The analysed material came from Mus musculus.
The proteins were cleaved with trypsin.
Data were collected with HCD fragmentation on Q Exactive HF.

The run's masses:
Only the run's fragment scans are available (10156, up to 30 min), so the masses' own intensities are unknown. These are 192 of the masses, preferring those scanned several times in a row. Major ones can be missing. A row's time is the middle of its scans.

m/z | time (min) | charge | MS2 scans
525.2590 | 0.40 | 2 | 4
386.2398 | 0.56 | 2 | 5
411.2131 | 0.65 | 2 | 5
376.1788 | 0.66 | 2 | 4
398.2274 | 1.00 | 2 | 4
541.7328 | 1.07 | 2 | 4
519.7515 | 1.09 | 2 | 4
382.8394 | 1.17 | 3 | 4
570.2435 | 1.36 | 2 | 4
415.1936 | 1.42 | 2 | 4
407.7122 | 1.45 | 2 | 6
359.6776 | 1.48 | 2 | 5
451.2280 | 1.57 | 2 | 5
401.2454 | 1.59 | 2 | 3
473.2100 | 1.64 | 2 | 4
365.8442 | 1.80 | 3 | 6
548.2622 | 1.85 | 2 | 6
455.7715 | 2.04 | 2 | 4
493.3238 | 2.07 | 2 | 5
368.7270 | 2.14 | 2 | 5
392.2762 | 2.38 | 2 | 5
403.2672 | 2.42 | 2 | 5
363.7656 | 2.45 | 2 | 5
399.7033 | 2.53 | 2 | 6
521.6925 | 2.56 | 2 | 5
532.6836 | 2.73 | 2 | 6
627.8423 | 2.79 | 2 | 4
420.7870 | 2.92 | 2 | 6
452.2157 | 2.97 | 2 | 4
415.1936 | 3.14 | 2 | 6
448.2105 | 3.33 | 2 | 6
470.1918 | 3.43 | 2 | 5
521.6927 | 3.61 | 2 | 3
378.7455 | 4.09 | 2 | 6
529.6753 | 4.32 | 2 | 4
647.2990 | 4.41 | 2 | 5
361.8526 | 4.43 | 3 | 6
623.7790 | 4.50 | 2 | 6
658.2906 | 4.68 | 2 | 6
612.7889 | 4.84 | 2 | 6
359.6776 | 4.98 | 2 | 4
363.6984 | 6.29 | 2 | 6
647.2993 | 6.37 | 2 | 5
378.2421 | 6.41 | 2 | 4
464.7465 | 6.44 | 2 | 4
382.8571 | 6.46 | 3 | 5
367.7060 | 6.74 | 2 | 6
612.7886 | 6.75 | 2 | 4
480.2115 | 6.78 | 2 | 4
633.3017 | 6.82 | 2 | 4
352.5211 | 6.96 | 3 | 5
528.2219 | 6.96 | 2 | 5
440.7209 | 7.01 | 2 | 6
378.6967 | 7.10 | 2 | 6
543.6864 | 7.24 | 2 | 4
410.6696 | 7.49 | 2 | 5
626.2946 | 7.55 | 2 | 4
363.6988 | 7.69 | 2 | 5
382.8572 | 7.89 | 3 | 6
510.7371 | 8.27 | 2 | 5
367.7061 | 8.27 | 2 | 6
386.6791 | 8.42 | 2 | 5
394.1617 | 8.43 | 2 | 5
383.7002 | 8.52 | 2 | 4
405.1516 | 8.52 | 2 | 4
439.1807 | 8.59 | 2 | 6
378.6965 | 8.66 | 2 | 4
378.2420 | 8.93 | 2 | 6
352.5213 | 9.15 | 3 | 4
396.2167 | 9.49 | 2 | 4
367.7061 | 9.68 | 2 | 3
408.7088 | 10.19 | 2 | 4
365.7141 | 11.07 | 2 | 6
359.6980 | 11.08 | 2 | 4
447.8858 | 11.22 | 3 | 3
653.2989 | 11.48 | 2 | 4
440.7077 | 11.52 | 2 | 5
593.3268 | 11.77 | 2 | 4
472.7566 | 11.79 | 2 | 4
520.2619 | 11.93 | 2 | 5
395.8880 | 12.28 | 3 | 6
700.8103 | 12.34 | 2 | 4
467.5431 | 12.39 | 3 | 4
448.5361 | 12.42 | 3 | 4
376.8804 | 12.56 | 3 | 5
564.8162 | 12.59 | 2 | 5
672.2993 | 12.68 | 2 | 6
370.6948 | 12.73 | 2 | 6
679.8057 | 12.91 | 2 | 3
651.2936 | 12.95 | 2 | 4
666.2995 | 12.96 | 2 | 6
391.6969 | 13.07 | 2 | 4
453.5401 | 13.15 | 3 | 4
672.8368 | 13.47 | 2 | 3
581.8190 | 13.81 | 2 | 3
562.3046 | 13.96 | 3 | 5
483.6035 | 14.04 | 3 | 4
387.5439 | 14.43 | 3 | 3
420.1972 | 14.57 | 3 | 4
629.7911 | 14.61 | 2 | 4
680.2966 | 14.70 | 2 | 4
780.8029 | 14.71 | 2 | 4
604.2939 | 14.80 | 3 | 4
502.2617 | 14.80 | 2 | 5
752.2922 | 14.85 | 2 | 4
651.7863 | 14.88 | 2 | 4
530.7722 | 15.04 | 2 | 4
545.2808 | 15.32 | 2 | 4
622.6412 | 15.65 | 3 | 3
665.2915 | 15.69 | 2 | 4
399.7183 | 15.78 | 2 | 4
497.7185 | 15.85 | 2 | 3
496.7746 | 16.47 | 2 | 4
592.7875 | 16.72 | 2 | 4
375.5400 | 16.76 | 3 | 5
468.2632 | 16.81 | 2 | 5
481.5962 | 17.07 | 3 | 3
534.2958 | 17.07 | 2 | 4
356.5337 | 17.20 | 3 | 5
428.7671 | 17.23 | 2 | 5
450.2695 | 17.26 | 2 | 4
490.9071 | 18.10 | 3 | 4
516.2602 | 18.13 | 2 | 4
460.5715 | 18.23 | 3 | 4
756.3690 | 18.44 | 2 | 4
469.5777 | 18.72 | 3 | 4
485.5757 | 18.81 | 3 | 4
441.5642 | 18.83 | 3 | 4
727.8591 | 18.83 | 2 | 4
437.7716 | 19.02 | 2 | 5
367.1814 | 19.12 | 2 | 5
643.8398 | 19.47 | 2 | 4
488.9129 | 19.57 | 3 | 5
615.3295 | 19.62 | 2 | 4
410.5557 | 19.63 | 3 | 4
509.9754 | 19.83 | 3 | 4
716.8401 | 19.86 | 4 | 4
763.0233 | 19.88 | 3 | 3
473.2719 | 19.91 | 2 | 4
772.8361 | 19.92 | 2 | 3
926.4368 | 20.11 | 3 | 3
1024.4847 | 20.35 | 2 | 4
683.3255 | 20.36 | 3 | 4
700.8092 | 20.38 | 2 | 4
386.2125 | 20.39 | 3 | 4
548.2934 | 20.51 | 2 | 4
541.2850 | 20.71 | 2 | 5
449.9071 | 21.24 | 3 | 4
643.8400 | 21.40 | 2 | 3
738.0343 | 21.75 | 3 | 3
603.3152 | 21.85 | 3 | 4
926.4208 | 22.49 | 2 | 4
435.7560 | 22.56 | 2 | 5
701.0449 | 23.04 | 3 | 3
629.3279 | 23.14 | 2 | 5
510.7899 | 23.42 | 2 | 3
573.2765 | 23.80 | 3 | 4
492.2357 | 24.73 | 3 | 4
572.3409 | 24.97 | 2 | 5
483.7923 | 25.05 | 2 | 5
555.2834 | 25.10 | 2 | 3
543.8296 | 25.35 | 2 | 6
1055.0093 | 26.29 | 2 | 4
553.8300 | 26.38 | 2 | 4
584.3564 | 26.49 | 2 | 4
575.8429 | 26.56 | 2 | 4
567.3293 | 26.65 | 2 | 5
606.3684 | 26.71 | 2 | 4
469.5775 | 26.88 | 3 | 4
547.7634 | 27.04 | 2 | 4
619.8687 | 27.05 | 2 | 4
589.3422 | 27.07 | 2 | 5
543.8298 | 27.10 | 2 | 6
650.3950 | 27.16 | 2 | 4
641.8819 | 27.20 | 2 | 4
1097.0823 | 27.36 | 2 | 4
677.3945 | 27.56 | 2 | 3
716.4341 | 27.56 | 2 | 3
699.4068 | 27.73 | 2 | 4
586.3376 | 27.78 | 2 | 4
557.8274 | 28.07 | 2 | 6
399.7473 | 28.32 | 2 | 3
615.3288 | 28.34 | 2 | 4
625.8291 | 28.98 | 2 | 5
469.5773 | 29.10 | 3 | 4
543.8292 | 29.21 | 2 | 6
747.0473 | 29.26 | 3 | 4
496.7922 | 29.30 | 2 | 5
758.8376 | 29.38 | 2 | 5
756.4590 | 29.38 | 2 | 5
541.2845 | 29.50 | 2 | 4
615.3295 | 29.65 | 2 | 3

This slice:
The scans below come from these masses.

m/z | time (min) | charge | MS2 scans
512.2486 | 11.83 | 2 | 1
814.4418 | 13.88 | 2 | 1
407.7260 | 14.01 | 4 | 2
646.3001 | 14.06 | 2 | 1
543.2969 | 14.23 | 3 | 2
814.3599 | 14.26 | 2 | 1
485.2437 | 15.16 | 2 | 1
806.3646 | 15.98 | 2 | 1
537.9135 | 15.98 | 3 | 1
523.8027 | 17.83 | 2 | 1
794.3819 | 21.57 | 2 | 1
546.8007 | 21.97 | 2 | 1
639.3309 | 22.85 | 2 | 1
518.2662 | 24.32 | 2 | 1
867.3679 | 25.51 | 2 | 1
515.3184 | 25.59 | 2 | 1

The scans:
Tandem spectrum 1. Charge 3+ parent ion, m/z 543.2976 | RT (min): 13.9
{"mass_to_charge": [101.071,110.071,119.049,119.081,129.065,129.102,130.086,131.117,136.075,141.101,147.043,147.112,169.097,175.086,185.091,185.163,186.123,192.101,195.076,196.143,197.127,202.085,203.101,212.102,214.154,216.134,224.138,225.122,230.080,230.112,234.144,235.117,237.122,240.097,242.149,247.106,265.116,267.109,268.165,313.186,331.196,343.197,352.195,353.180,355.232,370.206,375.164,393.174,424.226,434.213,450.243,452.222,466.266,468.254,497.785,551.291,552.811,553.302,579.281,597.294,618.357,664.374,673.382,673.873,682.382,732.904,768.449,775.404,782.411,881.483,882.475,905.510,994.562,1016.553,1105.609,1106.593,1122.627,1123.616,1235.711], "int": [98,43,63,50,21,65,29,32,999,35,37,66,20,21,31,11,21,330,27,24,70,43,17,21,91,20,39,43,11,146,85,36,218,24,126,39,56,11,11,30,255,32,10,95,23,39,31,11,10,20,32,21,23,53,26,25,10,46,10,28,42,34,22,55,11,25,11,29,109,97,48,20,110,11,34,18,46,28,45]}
Proposed peptides: {"YTQLQLVK[Carbamidomethyl]EHPSK": 0.90}
Marked peaks:
147.112	y_1
234.144	y_2
331.196	y_3
468.254	y_4
597.294	y_5
782.411	y_6
881.483	y_7
994.562	y_8
497.785	y_8++
1122.627	y_9
1235.711	y_10
618.357	y_10++
682.382	y_11++
732.904	y_12++
265.116	b_2
393.174	b_3
129.102	y_1-H2O
130.086	y_1-NH3
216.134	y_2-H2O
313.186	y_3-H2O
450.243	y_4-H2O
579.281	y_5-H2O
1105.609	y_9-NH3
552.811	y_9-H2O++
553.302	y_9-NH3++
673.382	y_11-H2O++
673.873	y_11-NH3++
247.106	b_2-H2O
375.164	b_3-H2O
237.122	a_2
185.091	internal-PS
212.102	internal-TQ-H2O
214.154	internal-QL-CO
230.112	internal-TQ
235.117	internal-HP
242.149	internal-QL
267.109	internal-EH
343.197	internal-TQL
355.232	internal-LQL
370.206	internal-QLQ
434.213	internal-K[Carbamidomethyl]EH-H2O
452.222	internal-K[Carbamidomethyl]EH
551.291	internal-VK[Carbamidomethyl]EH
101.071	immonium Q
110.071	immonium H
136.075	immonium Y

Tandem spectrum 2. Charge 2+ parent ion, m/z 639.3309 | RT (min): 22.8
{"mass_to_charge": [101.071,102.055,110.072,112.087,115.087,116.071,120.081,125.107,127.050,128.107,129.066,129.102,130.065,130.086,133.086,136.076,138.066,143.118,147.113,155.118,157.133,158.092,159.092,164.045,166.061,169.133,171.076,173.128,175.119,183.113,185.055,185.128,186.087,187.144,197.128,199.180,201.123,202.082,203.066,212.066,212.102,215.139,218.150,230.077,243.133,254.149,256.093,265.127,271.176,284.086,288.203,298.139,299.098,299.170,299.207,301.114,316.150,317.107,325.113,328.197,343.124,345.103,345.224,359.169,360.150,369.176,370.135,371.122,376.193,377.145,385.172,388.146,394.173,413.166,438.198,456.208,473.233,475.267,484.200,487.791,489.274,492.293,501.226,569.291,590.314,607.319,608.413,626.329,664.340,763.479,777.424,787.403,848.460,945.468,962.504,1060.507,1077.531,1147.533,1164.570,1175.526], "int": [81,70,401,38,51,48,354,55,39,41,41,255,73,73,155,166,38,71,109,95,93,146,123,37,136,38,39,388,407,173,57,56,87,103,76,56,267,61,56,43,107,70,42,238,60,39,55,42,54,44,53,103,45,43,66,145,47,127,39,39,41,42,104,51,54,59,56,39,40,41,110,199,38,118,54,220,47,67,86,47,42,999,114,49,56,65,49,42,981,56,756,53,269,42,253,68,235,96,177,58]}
Proposed peptides: {"LSDNALGDFGIR": 0.90}
Marked peaks:
175.119	y_1
288.203	y_2
345.224	y_3
492.293	y_4
607.319	y_5
664.340	y_6
777.424	y_7
848.460	y_8
962.504	y_9
1077.531	y_10
1164.570	y_11
201.123	b_2
316.150	b_3
501.226	b_5
158.092	y_1-NH3
271.176	y_2-NH3
328.197	y_3-NH3
475.267	y_4-NH3
1060.507	y_10-NH3
1147.533	y_11-NH3
183.113	b_2-H2O
298.139	b_3-H2O
413.166	b_4-NH3
484.200	b_5-NH3
173.128	a_2
473.233	a_5
157.133	internal-AL-CO
185.055	internal-SD-H2O
185.128	internal-AL
186.087	internal-NA
202.082	internal-DN-CO
203.066	internal-SD
230.077	internal-DN
299.098	internal-SDN-H2O
299.170	internal-NAL
301.114	internal-DNA
317.107	internal-SDN
377.145	internal-GDFG
388.146	internal-SDNA
112.087	immonium R-NH3
120.081	immonium F

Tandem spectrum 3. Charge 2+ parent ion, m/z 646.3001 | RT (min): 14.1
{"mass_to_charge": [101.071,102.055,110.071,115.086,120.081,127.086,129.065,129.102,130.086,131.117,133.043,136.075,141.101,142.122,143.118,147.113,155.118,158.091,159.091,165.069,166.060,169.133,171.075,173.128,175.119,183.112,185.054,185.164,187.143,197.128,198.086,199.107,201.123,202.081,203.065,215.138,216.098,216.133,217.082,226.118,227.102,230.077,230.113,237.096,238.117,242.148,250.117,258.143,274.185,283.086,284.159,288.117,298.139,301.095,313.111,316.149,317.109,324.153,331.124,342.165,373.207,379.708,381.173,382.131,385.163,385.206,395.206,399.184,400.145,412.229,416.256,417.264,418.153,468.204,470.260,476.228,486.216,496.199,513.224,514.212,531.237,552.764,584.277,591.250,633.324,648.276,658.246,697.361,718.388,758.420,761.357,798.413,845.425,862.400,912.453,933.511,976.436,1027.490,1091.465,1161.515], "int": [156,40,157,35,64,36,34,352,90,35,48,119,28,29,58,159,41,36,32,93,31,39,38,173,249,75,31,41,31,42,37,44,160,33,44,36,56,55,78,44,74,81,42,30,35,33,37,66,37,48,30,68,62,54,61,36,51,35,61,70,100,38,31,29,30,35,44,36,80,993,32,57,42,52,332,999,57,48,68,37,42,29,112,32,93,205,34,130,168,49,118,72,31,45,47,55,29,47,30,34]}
Proposed peptides: {"LSDNTLGDPGM[Oxidation]R": 0.90, "LSDNTLGDP[Oxidation]GMR": 0.10}
Too few site-determining ions to place the modification firmly.
Marked peaks for the leading candidate:
175.119	y_1
476.228	y_4
591.250	y_5
648.276	y_6
761.357	y_7
862.400	y_8
976.436	y_9
1091.465	y_10
201.123	b_2
316.149	b_3
531.237	b_5
158.091	y_1-NH3
412.229	y_4-CH4SO
584.277	y_6-CH4SO
697.361	y_7-CH4SO
912.453	y_9-CH4SO
183.112	b_2-H2O
298.139	b_3-H2O
513.224	b_5-H2O
514.212	b_5-NH3
173.128	a_2
313.111	internal-DNT-H2O
317.109	internal-SDN
331.124	internal-DNT
418.153	internal-SDNT

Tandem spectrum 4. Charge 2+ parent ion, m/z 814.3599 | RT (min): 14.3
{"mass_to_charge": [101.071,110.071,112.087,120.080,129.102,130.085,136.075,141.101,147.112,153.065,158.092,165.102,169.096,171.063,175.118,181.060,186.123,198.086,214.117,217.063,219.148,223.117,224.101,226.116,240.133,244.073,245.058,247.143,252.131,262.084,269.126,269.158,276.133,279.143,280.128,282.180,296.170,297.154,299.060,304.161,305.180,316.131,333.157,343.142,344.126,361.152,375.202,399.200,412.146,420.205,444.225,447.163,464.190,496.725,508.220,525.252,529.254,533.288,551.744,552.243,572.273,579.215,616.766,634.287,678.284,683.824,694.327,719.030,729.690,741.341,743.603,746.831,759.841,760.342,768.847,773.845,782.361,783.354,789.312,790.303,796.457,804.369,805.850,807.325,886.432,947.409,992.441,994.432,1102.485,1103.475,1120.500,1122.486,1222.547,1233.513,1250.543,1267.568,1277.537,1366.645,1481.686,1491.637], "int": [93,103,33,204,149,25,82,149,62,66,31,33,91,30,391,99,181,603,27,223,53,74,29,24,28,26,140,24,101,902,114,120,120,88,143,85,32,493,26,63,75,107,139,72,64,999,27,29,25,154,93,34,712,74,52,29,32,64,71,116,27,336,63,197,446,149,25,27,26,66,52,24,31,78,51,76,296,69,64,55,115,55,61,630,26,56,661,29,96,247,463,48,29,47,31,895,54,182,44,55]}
Proposed peptides: {"M[Oxidation]NVFQK[Carbamidomethyl]EVDC[Carbamidomethyl]ER": 0.90}
Marked peaks:
175.118	y_1
304.161	y_2
464.190	y_3
579.215	y_4
678.284	y_5
807.325	y_6
992.441	y_7
496.725	y_7++
1120.500	y_8
1267.568	y_9
634.287	y_9++
1366.645	y_10
683.824	y_10++
262.084	b_2
361.152	b_3
508.220	b_4
525.252	b_8++
158.092	y_1-NH3
447.163	y_3-NH3
789.312	y_6-H2O
790.303	y_6-NH3
1102.485	y_8-H2O
1103.475	y_8-NH3
551.744	y_8-H2O++
552.243	y_8-NH3++
1250.543	y_9-NH3
198.086	b_2-CH4SO
244.073	b_2-H2O
245.058	b_2-NH3
297.154	b_3-CH4SO
343.142	b_3-H2O
344.126	b_3-NH3
444.225	b_4-CH4SO
804.369	b_6-NH3
886.432	b_7-CH4SO
333.157	a_3
782.361	precursor-CH4SO++
805.850	precursor-NH3++
186.123	internal-NV-CO
214.117	internal-NV
219.148	internal-VF-CO
247.143	internal-VF
276.133	internal-FQ
375.202	internal-VFQ
101.071	immonium Q
112.087	immonium R-NH3
120.080	immonium F

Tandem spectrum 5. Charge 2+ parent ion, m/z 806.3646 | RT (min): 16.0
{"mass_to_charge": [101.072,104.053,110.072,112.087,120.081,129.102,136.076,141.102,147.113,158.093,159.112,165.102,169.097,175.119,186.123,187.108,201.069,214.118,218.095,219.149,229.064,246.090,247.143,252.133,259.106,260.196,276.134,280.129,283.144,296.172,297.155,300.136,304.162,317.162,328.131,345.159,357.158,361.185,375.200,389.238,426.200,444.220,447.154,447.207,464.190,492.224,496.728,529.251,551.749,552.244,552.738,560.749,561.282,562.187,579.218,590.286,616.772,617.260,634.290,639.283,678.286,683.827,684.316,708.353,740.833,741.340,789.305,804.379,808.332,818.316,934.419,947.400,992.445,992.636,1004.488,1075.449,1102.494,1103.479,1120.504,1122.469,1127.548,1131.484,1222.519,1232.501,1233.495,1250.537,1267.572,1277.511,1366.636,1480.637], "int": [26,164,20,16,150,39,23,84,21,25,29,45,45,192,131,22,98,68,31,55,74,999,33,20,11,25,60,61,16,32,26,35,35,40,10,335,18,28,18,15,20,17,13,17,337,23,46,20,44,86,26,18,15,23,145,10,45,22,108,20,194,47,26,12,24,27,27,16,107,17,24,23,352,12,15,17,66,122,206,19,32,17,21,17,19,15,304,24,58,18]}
Compared with scan 4, the neutral mass is about 15.99 Da lighter. Shared peaks include that scan's y_5, y_7, y_7++, y_8, y_9, y_9++, y_10 and y_10++. Moved by the same mass: scan 4's b_2 to 246.090, b_3 to 345.159, b_4 to 492.224.
Proposed peptides: {"MNVFQK[Carbamidomethyl]EVDC[Carbamidomethyl]ER": 0.60, "MNVFQKE[Carbamidomethyl]VDC[Carbamidomethyl]ER": 0.10}
Too few site-determining ions to place the modification firmly.
Marked peaks for the leading candidate:
175.119	y_1
304.162	y_2
464.190	y_3
579.218	y_4
678.286	y_5
992.445	y_7
496.728	y_7++
1120.504	y_8
1267.572	y_9
634.290	y_9++
1366.636	y_10
683.827	y_10++
246.090	b_2
345.159	b_3
492.224	b_4
158.093	y_1-NH3
562.187	y_4-NH3
1102.494	y_8-H2O
1103.479	y_8-NH3
551.749	y_8-H2O++
552.244	y_8-NH3++
1250.537	y_9-NH3
229.064	b_2-NH3
328.131	b_3-NH3
218.095	a_2
317.162	a_3
186.123	internal-NV-CO
214.118	internal-NV
219.149	internal-VF-CO
247.143	internal-VF
276.134	internal-FQ
361.185	internal-NVF
375.200	internal-VFQ
101.072	immonium Q
104.053	immonium M
112.087	immonium R-NH3
120.081	immonium F

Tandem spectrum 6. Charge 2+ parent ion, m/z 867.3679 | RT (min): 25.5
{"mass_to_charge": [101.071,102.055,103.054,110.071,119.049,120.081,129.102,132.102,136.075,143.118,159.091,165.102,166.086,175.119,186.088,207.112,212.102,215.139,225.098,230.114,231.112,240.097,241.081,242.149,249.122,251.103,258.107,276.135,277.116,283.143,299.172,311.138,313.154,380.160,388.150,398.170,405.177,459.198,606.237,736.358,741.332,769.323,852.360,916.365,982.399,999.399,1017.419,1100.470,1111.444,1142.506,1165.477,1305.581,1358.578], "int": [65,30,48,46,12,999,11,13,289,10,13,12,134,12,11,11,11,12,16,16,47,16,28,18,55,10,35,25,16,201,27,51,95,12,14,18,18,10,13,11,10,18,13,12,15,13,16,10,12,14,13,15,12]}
Proposed peptides: {"FYSFSHM[Oxidation]TFQEFF": 0.99}
Marked peaks:
166.086	y_1
313.154	y_2
311.138	b_2
398.170	b_3
769.323	b_6
916.365	b_7
1017.419	b_8
380.160	b_3-H2O
852.360	b_7-CH4SO
999.399	b_8-H2O
283.143	a_2
741.332	a_6
225.098	internal-SH
230.114	internal-QE-CO
231.112	internal-TF-H2O
240.097	internal-QE-H2O
249.122	internal-TF
251.103	internal-YS
258.107	internal-QE
276.135	internal-FQ
277.116	internal-EF
405.177	internal-FQE
459.198	internal-SFSH
101.071	immonium Q
102.055	immonium E
110.071	immonium H
120.081	immonium F
136.075	immonium Y

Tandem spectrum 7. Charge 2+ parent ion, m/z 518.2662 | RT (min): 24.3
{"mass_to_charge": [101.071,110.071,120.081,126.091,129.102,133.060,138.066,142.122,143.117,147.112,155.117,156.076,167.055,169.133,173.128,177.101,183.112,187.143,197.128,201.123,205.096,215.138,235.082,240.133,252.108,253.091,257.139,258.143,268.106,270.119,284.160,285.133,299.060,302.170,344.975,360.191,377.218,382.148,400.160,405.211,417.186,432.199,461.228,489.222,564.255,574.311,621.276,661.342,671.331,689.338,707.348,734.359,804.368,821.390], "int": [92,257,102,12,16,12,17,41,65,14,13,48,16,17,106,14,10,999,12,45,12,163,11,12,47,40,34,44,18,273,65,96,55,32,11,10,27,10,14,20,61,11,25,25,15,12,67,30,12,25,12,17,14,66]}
Proposed peptides: {"TLSLGFFHN": 0.99}
Marked peaks:
133.060	y_1
270.119	y_2
417.186	y_3
564.255	y_4
621.276	y_5
734.359	y_6
821.390	y_7
215.138	b_2
302.170	b_3
252.108	y_2-H2O
253.091	y_2-NH3
400.160	y_3-NH3
804.368	y_7-NH3
197.128	b_2-H2O
284.160	b_3-H2O
187.143	a_2
173.128	internal-LS-CO
177.101	internal-GF-CO
183.112	internal-LS-H2O
201.123	internal-LS
205.096	internal-GF
240.133	internal-SLG-H2O
257.139	internal-FH-CO
258.143	internal-SLG
285.133	internal-FH
405.211	internal-SLGF
432.199	internal-FFH
489.222	internal-GFFH
110.071	immonium H
120.081	immonium F

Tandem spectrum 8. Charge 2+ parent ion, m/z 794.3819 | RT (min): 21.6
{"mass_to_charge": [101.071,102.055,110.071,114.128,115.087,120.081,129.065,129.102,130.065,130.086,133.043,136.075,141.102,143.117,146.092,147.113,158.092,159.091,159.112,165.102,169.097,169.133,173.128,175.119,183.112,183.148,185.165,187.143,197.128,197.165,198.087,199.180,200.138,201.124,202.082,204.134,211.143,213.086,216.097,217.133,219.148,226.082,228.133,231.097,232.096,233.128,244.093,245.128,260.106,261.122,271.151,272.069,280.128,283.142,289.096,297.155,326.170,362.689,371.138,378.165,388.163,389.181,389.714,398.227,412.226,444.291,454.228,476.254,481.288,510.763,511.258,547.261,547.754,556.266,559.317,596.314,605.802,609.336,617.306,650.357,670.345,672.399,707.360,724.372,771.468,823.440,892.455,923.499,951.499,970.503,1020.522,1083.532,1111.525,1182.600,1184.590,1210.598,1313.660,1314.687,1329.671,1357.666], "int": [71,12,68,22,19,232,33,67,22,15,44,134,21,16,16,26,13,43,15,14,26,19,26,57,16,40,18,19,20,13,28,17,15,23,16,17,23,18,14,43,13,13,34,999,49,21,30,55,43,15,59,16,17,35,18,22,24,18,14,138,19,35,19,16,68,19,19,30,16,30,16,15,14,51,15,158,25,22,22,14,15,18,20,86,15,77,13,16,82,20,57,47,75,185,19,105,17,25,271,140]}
Proposed peptides: {"GGRPLDQVQC[Carbamidomethyl]VFPD": 0.99}
Marked peaks:
231.097	y_2
378.165	y_3
271.151	b_3
481.288	b_5
596.314	b_6
724.372	b_7
362.689	b_7++
823.440	b_8
412.226	b_8++
951.499	b_9
476.254	b_9++
1111.525	b_10
556.266	b_10++
1210.598	b_11
605.802	b_11++
1357.666	b_12
213.086	y_2-H2O
547.261	b_10-H2O++
547.754	b_10-NH3++
923.499	a_9
1083.532	a_10
1182.600	a_11
1329.671	a_12
183.148	internal-PL-CO
200.138	internal-QV-CO
211.143	internal-PL
216.097	internal-DQ-CO
217.133	internal-FP-CO
228.133	internal-QV
244.093	internal-DQ
245.128	internal-FP
260.106	internal-C[Carbamidomethyl]V
289.096	internal-QC[Carbamidomethyl]
326.170	internal-PLD
388.163	internal-VQC[Carbamidomethyl]
454.228	internal-PLDQ
101.071	immonium Q
120.081	immonium F
133.043	immonium C(cam)

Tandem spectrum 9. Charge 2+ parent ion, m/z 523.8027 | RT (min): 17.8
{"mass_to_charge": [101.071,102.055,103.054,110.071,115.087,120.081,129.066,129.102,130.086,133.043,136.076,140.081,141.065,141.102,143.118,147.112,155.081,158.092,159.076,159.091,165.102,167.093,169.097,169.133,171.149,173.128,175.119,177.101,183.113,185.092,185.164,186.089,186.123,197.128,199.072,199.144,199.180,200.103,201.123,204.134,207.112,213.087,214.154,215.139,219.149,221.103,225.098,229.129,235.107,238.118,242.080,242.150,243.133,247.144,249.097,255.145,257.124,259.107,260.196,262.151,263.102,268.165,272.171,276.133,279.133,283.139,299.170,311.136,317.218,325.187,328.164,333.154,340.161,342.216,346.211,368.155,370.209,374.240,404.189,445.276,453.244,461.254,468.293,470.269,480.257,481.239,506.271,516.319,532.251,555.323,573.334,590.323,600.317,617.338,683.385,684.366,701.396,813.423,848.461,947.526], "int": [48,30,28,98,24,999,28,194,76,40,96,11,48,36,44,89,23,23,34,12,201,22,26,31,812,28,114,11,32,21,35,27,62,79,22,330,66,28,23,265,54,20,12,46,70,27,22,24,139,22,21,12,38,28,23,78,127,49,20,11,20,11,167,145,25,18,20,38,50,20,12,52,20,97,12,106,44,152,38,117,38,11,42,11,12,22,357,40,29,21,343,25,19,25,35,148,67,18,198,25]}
Proposed peptides: {"VVFQGAAGIGK": 0.99}
Marked peaks:
147.112	y_1
204.134	y_2
317.218	y_3
374.240	y_4
445.276	y_5
573.334	y_7
701.396	y_8
848.461	y_9
947.526	y_10
199.144	b_2
346.211	b_3
129.102	y_1-H2O
130.086	y_1-NH3
186.123	y_2-H2O
684.366	y_8-NH3
171.149	a_2
129.066	internal-GA
158.092	internal-QG-CO
186.089	internal-QG
200.103	internal-GAA
219.149	internal-VF-CO
242.150	internal-AGI
247.144	internal-VF
257.124	internal-QGA
276.133	internal-FQ
299.170	internal-AGIG
328.164	internal-QGAA
333.154	internal-FQG
404.189	internal-FQGA
101.071	immonium Q
120.081	immonium F

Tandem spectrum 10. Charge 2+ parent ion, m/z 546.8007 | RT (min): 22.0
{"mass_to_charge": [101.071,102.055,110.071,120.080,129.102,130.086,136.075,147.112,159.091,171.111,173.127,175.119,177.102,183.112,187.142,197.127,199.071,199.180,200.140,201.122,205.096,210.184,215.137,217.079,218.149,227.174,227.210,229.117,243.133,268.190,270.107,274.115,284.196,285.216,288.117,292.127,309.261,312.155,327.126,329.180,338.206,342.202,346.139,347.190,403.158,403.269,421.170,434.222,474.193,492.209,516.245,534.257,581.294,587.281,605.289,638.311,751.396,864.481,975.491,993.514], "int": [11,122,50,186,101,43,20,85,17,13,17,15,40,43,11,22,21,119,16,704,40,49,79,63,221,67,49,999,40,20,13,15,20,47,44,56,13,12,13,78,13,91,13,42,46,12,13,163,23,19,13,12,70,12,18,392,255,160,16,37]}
Proposed peptides: {"VEILGFSEAK": 0.99}
Marked peaks:
147.112	y_1
218.149	y_2
347.190	y_3
434.222	y_4
581.294	y_5
638.311	y_6
751.396	y_7
864.481	y_8
993.514	y_9
229.117	b_2
342.202	b_3
129.102	y_1-H2O
130.086	y_1-NH3
200.140	y_2-H2O
329.180	y_3-H2O
201.122	a_2
171.111	internal-LG
177.102	internal-GF-CO
199.071	internal-SE-H2O
199.180	internal-IL-CO
205.096	internal-GF
215.137	internal-EI-CO
217.079	internal-SE
227.174	internal-IL
243.133	internal-EI
270.107	internal-SEA-H2O
274.115	internal-GFS-H2O
284.196	internal-ILG
288.117	internal-SEA
292.127	internal-GFS
421.170	internal-GFSE
102.055	immonium E
120.080	immonium F

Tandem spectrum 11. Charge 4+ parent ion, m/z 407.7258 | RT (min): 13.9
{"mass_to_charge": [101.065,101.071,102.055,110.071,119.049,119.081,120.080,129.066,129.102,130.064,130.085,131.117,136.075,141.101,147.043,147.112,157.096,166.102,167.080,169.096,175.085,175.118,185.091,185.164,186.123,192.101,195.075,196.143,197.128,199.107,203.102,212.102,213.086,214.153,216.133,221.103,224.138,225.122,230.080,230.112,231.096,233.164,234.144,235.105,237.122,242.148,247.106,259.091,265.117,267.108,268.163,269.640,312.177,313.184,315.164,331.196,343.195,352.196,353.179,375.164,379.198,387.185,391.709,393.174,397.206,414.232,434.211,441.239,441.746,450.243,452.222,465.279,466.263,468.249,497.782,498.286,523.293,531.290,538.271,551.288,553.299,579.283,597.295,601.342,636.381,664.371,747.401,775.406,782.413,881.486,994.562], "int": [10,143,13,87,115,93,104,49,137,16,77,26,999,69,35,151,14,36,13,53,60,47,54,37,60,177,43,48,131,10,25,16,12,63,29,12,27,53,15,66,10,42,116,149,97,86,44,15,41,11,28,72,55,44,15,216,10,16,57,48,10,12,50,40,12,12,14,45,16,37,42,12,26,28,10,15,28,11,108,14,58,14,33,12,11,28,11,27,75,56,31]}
Same neutral mass as scan 1, in a different charge state and at about the same time. Shared peaks include scan 1's y_2, y_3, y_4, y_5, y_6, y_7, y_8 and y_8++.
Proposed peptides: {"YTQLQLVK[Carbamidomethyl]EHPSK": 0.75}
Marked peaks:
147.112	y_1
234.144	y_2
331.196	y_3
166.102	y_3++
468.249	y_4
597.295	y_5
782.413	y_6
391.709	y_6++
881.486	y_7
441.239	y_7++
994.562	y_8
497.782	y_8++
265.117	b_2
393.174	b_3
747.401	b_6
129.102	y_1-H2O
130.085	y_1-NH3
216.133	y_2-H2O
313.184	y_3-H2O
157.096	y_3-H2O++
450.243	y_4-H2O
579.283	y_5-H2O
553.299	y_9-NH3++
247.106	b_2-H2O
375.164	b_3-H2O
237.122	a_2
167.080	internal-PS-H2O
185.091	internal-PS
212.102	internal-TQ-H2O
214.153	internal-QL-CO
230.112	internal-TQ
242.148	internal-QL
267.108	internal-EH
315.164	internal-K[Carbamidomethyl]E
343.195	internal-TQL
414.232	internal-VK[Carbamidomethyl]E
434.211	internal-K[Carbamidomethyl]EH-H2O
452.222	internal-K[Carbamidomethyl]EH
551.288	internal-VK[Carbamidomethyl]EH
101.071	immonium Q
102.055	immonium E
110.071	immonium H
136.075	immonium Y

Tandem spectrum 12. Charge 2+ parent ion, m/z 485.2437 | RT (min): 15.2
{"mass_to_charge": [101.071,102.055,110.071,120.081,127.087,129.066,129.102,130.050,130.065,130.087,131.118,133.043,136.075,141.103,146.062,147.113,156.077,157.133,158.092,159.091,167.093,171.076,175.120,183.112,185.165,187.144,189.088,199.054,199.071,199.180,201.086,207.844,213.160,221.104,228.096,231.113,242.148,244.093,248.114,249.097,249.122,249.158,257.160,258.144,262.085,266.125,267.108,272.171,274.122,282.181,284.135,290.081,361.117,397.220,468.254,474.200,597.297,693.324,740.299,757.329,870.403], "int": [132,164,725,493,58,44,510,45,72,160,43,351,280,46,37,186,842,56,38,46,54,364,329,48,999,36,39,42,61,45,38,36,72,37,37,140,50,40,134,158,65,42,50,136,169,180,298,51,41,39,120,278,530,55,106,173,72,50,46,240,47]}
Proposed peptides: {"VLC[Carbamidomethyl]EALQH": 0.99}
Marked peaks:
156.077	y_1
284.135	y_2
397.220	y_3
468.254	y_4
597.297	y_5
757.329	y_6
213.160	b_2
266.125	y_2-H2O
267.108	y_2-NH3
740.299	y_6-NH3
185.165	a_2
361.117	internal-C[Carbamidomethyl]EA
474.200	internal-LC[Carbamidomethyl]EA
101.071	immonium Q
102.055	immonium E
110.071	immonium H
133.043	immonium C(cam)

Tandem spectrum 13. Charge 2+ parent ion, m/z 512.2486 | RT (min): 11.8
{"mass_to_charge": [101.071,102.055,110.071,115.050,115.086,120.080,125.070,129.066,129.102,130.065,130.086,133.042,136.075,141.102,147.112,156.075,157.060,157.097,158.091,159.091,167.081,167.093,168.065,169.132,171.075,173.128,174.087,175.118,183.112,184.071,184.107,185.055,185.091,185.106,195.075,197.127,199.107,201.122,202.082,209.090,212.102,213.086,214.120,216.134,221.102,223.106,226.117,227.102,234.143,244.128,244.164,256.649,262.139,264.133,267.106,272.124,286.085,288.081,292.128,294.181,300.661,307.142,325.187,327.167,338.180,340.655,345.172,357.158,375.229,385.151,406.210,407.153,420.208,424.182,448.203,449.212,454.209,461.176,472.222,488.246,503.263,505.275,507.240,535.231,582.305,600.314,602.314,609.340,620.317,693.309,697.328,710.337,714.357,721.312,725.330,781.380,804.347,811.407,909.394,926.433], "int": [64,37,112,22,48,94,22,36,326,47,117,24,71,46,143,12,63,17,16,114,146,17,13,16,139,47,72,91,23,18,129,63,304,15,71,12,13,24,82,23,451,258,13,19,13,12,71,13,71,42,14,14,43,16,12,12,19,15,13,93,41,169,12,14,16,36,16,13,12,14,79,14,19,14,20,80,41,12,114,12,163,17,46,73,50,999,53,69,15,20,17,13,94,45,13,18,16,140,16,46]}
Proposed peptides: {"PDPNPPVC[Carbamidomethyl]K": 0.99}
Marked peaks:
147.112	y_1
307.142	y_2
406.210	y_3
503.263	y_4
600.314	y_5
300.661	y_5++
714.357	y_6
811.407	y_7
926.433	y_8
213.086	b_2
424.182	b_4
129.102	y_1-H2O
130.086	y_1-NH3
697.328	y_6-NH3
195.075	b_2-H2O
292.128	b_3-H2O
407.153	b_4-NH3
185.091	a_2
169.132	internal-PV-CO
184.107	internal-PN-CO
197.127	internal-PV
212.102	internal-PN
294.181	internal-PPV
357.158	internal-PVC[Carbamidomethyl]
454.209	internal-PPVC[Carbamidomethyl]
505.275	internal-PNPPV
133.042	immonium C(cam)

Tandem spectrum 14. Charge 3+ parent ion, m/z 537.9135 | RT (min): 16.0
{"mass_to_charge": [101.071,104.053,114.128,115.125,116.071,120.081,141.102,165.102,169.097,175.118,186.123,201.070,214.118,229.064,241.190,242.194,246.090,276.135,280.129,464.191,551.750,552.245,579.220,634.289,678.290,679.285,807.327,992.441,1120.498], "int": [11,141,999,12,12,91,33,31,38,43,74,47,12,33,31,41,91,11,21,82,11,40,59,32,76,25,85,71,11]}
Against scan 4, the neutral mass is about 15.99 Da lighter. Shared peaks include that scan's y_1, y_3, y_4, y_5, y_6, y_7, y_8 and y_9++. Shifted by that mass: that scan's b_2 to 246.090.
Proposed peptides: {"MNVFQK[Carbamidomethyl]EVDC[Carbamidomethyl]ER": 0.75}
Marked peaks:
175.118	y_1
464.191	y_3
579.220	y_4
678.290	y_5
807.327	y_6
992.441	y_7
1120.498	y_8
634.289	y_9++
246.090	b_2
551.750	y_8-H2O++
552.245	y_8-NH3++
229.064	b_2-NH3
101.071	immonium Q
104.053	immonium M
120.081	immonium F

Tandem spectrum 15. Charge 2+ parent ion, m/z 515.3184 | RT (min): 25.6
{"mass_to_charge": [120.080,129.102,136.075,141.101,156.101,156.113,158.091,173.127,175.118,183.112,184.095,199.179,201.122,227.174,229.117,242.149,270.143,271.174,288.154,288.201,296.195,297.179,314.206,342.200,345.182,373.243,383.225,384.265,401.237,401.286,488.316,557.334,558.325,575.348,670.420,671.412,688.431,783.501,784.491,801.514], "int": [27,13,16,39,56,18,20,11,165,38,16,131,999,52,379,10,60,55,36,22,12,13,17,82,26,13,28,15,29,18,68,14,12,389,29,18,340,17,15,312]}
Proposed peptides: {"DILLSSLIR": 0.99}
Marked peaks:
175.118	y_1
288.201	y_2
401.286	y_3
488.316	y_4
575.348	y_5
688.431	y_6
801.514	y_7
229.117	b_2
342.200	b_3
158.091	y_1-NH3
271.174	y_2-NH3
557.334	y_5-H2O
558.325	y_5-NH3
670.420	y_6-H2O
783.501	y_7-H2O
784.491	y_7-NH3
201.122	a_2
314.206	a_3
199.179	internal-IL-CO
227.174	internal-IL
270.143	internal-LSS-H2O
288.154	internal-LSS
401.237	internal-LLSS

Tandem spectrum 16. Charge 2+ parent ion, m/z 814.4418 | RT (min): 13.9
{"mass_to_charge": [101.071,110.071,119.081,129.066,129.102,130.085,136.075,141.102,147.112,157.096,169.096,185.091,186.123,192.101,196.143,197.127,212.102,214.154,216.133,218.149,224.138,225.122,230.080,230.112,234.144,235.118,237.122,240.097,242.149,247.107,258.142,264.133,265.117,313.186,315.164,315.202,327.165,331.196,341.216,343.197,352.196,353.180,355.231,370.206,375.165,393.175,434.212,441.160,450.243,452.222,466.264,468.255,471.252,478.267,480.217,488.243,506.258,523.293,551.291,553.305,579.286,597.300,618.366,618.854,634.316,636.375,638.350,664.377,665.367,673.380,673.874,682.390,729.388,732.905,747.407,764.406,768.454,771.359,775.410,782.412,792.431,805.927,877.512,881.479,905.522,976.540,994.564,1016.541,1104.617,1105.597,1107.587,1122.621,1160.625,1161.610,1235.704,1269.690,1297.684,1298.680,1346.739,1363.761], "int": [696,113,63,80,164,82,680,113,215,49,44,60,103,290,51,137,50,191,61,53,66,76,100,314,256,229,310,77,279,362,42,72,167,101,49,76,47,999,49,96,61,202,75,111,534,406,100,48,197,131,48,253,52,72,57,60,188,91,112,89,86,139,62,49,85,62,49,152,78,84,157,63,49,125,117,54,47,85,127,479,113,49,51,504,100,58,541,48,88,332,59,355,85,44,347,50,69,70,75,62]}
Same neutral mass as scan 1, in a different charge state and at about the same time. Recurring here: scan 1's y_5, y_6, y_7, y_8, y_9, y_10, y_11++ and y_12++.
Proposed peptides: {"YTQLQLVK[Carbamidomethyl]EHPSK": 0.75}
Marked peaks:
147.112	y_1
234.144	y_2
331.196	y_3
468.255	y_4
597.300	y_5
782.412	y_6
881.479	y_7
994.564	y_8
1122.621	y_9
1235.704	y_10
1363.761	y_11
682.390	y_11++
732.905	y_12++
265.117	b_2
393.175	b_3
506.258	b_4
634.316	b_5
747.407	b_6
1160.625	b_9
1297.684	b_10
129.102	y_1-H2O
130.085	y_1-NH3
216.133	y_2-H2O
313.186	y_3-H2O
450.243	y_4-H2O
579.286	y_5-H2O
764.406	y_6-H2O
1104.617	y_9-H2O
1105.597	y_9-NH3
553.305	y_9-NH3++
1346.739	y_11-NH3
673.380	y_11-H2O++
673.874	y_11-NH3++
247.107	b_2-H2O
375.165	b_3-H2O
488.243	b_4-H2O
729.388	b_6-H2O
237.122	a_2
478.267	a_4
1269.690	a_10
805.927	precursor-NH3++
157.096	internal-PS-CO
185.091	internal-PS
212.102	internal-TQ-H2O
214.154	internal-QL-CO
230.112	internal-TQ
235.118	internal-HP
242.149	internal-QL
315.164	internal-K[Carbamidomethyl]E
341.216	internal-QLV
343.197	internal-TQL
355.231	internal-LQL
370.206	internal-QLQ
434.212	internal-K[Carbamidomethyl]EH-H2O
452.222	internal-K[Carbamidomethyl]EH
471.252	internal-TQLQ
551.291	internal-VK[Carbamidomethyl]EH
101.071	immonium Q
110.071	immonium H
136.075	immonium Y
1298.680	b_10 iso1

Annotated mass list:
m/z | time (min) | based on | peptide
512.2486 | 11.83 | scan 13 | PDPNPPVC[Carbamidomethyl]K
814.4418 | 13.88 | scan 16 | YTQLQLVK[Carbamidomethyl]EHPSK (uncertain)
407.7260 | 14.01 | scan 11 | YTQLQLVK[Carbamidomethyl]EHPSK (uncertain)
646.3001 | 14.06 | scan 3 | LSDNTLGDPGM[Oxidation]R (site uncertain)
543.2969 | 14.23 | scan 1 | YTQLQLVK[Carbamidomethyl]EHPSK
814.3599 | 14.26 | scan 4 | M[Oxidation]NVFQK[Carbamidomethyl]EVDC[Carbamidomethyl]ER
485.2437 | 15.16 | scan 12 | VLC[Carbamidomethyl]EALQH
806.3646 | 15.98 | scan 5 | MNVFQK[Carbamidomethyl]EVDC[Carbamidomethyl]ER (uncertain)
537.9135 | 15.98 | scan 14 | MNVFQK[Carbamidomethyl]EVDC[Carbamidomethyl]ER (uncertain)
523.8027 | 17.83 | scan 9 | VVFQGAAGIGK
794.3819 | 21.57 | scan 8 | GGRPLDQVQC[Carbamidomethyl]VFPD
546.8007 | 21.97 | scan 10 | VEILGFSEAK
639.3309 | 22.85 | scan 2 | LSDNALGDFGIR
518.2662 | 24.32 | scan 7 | TLSLGFFHN
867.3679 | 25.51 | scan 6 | FYSFSHM[Oxidation]TFQEFF
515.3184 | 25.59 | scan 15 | DILLSSLIR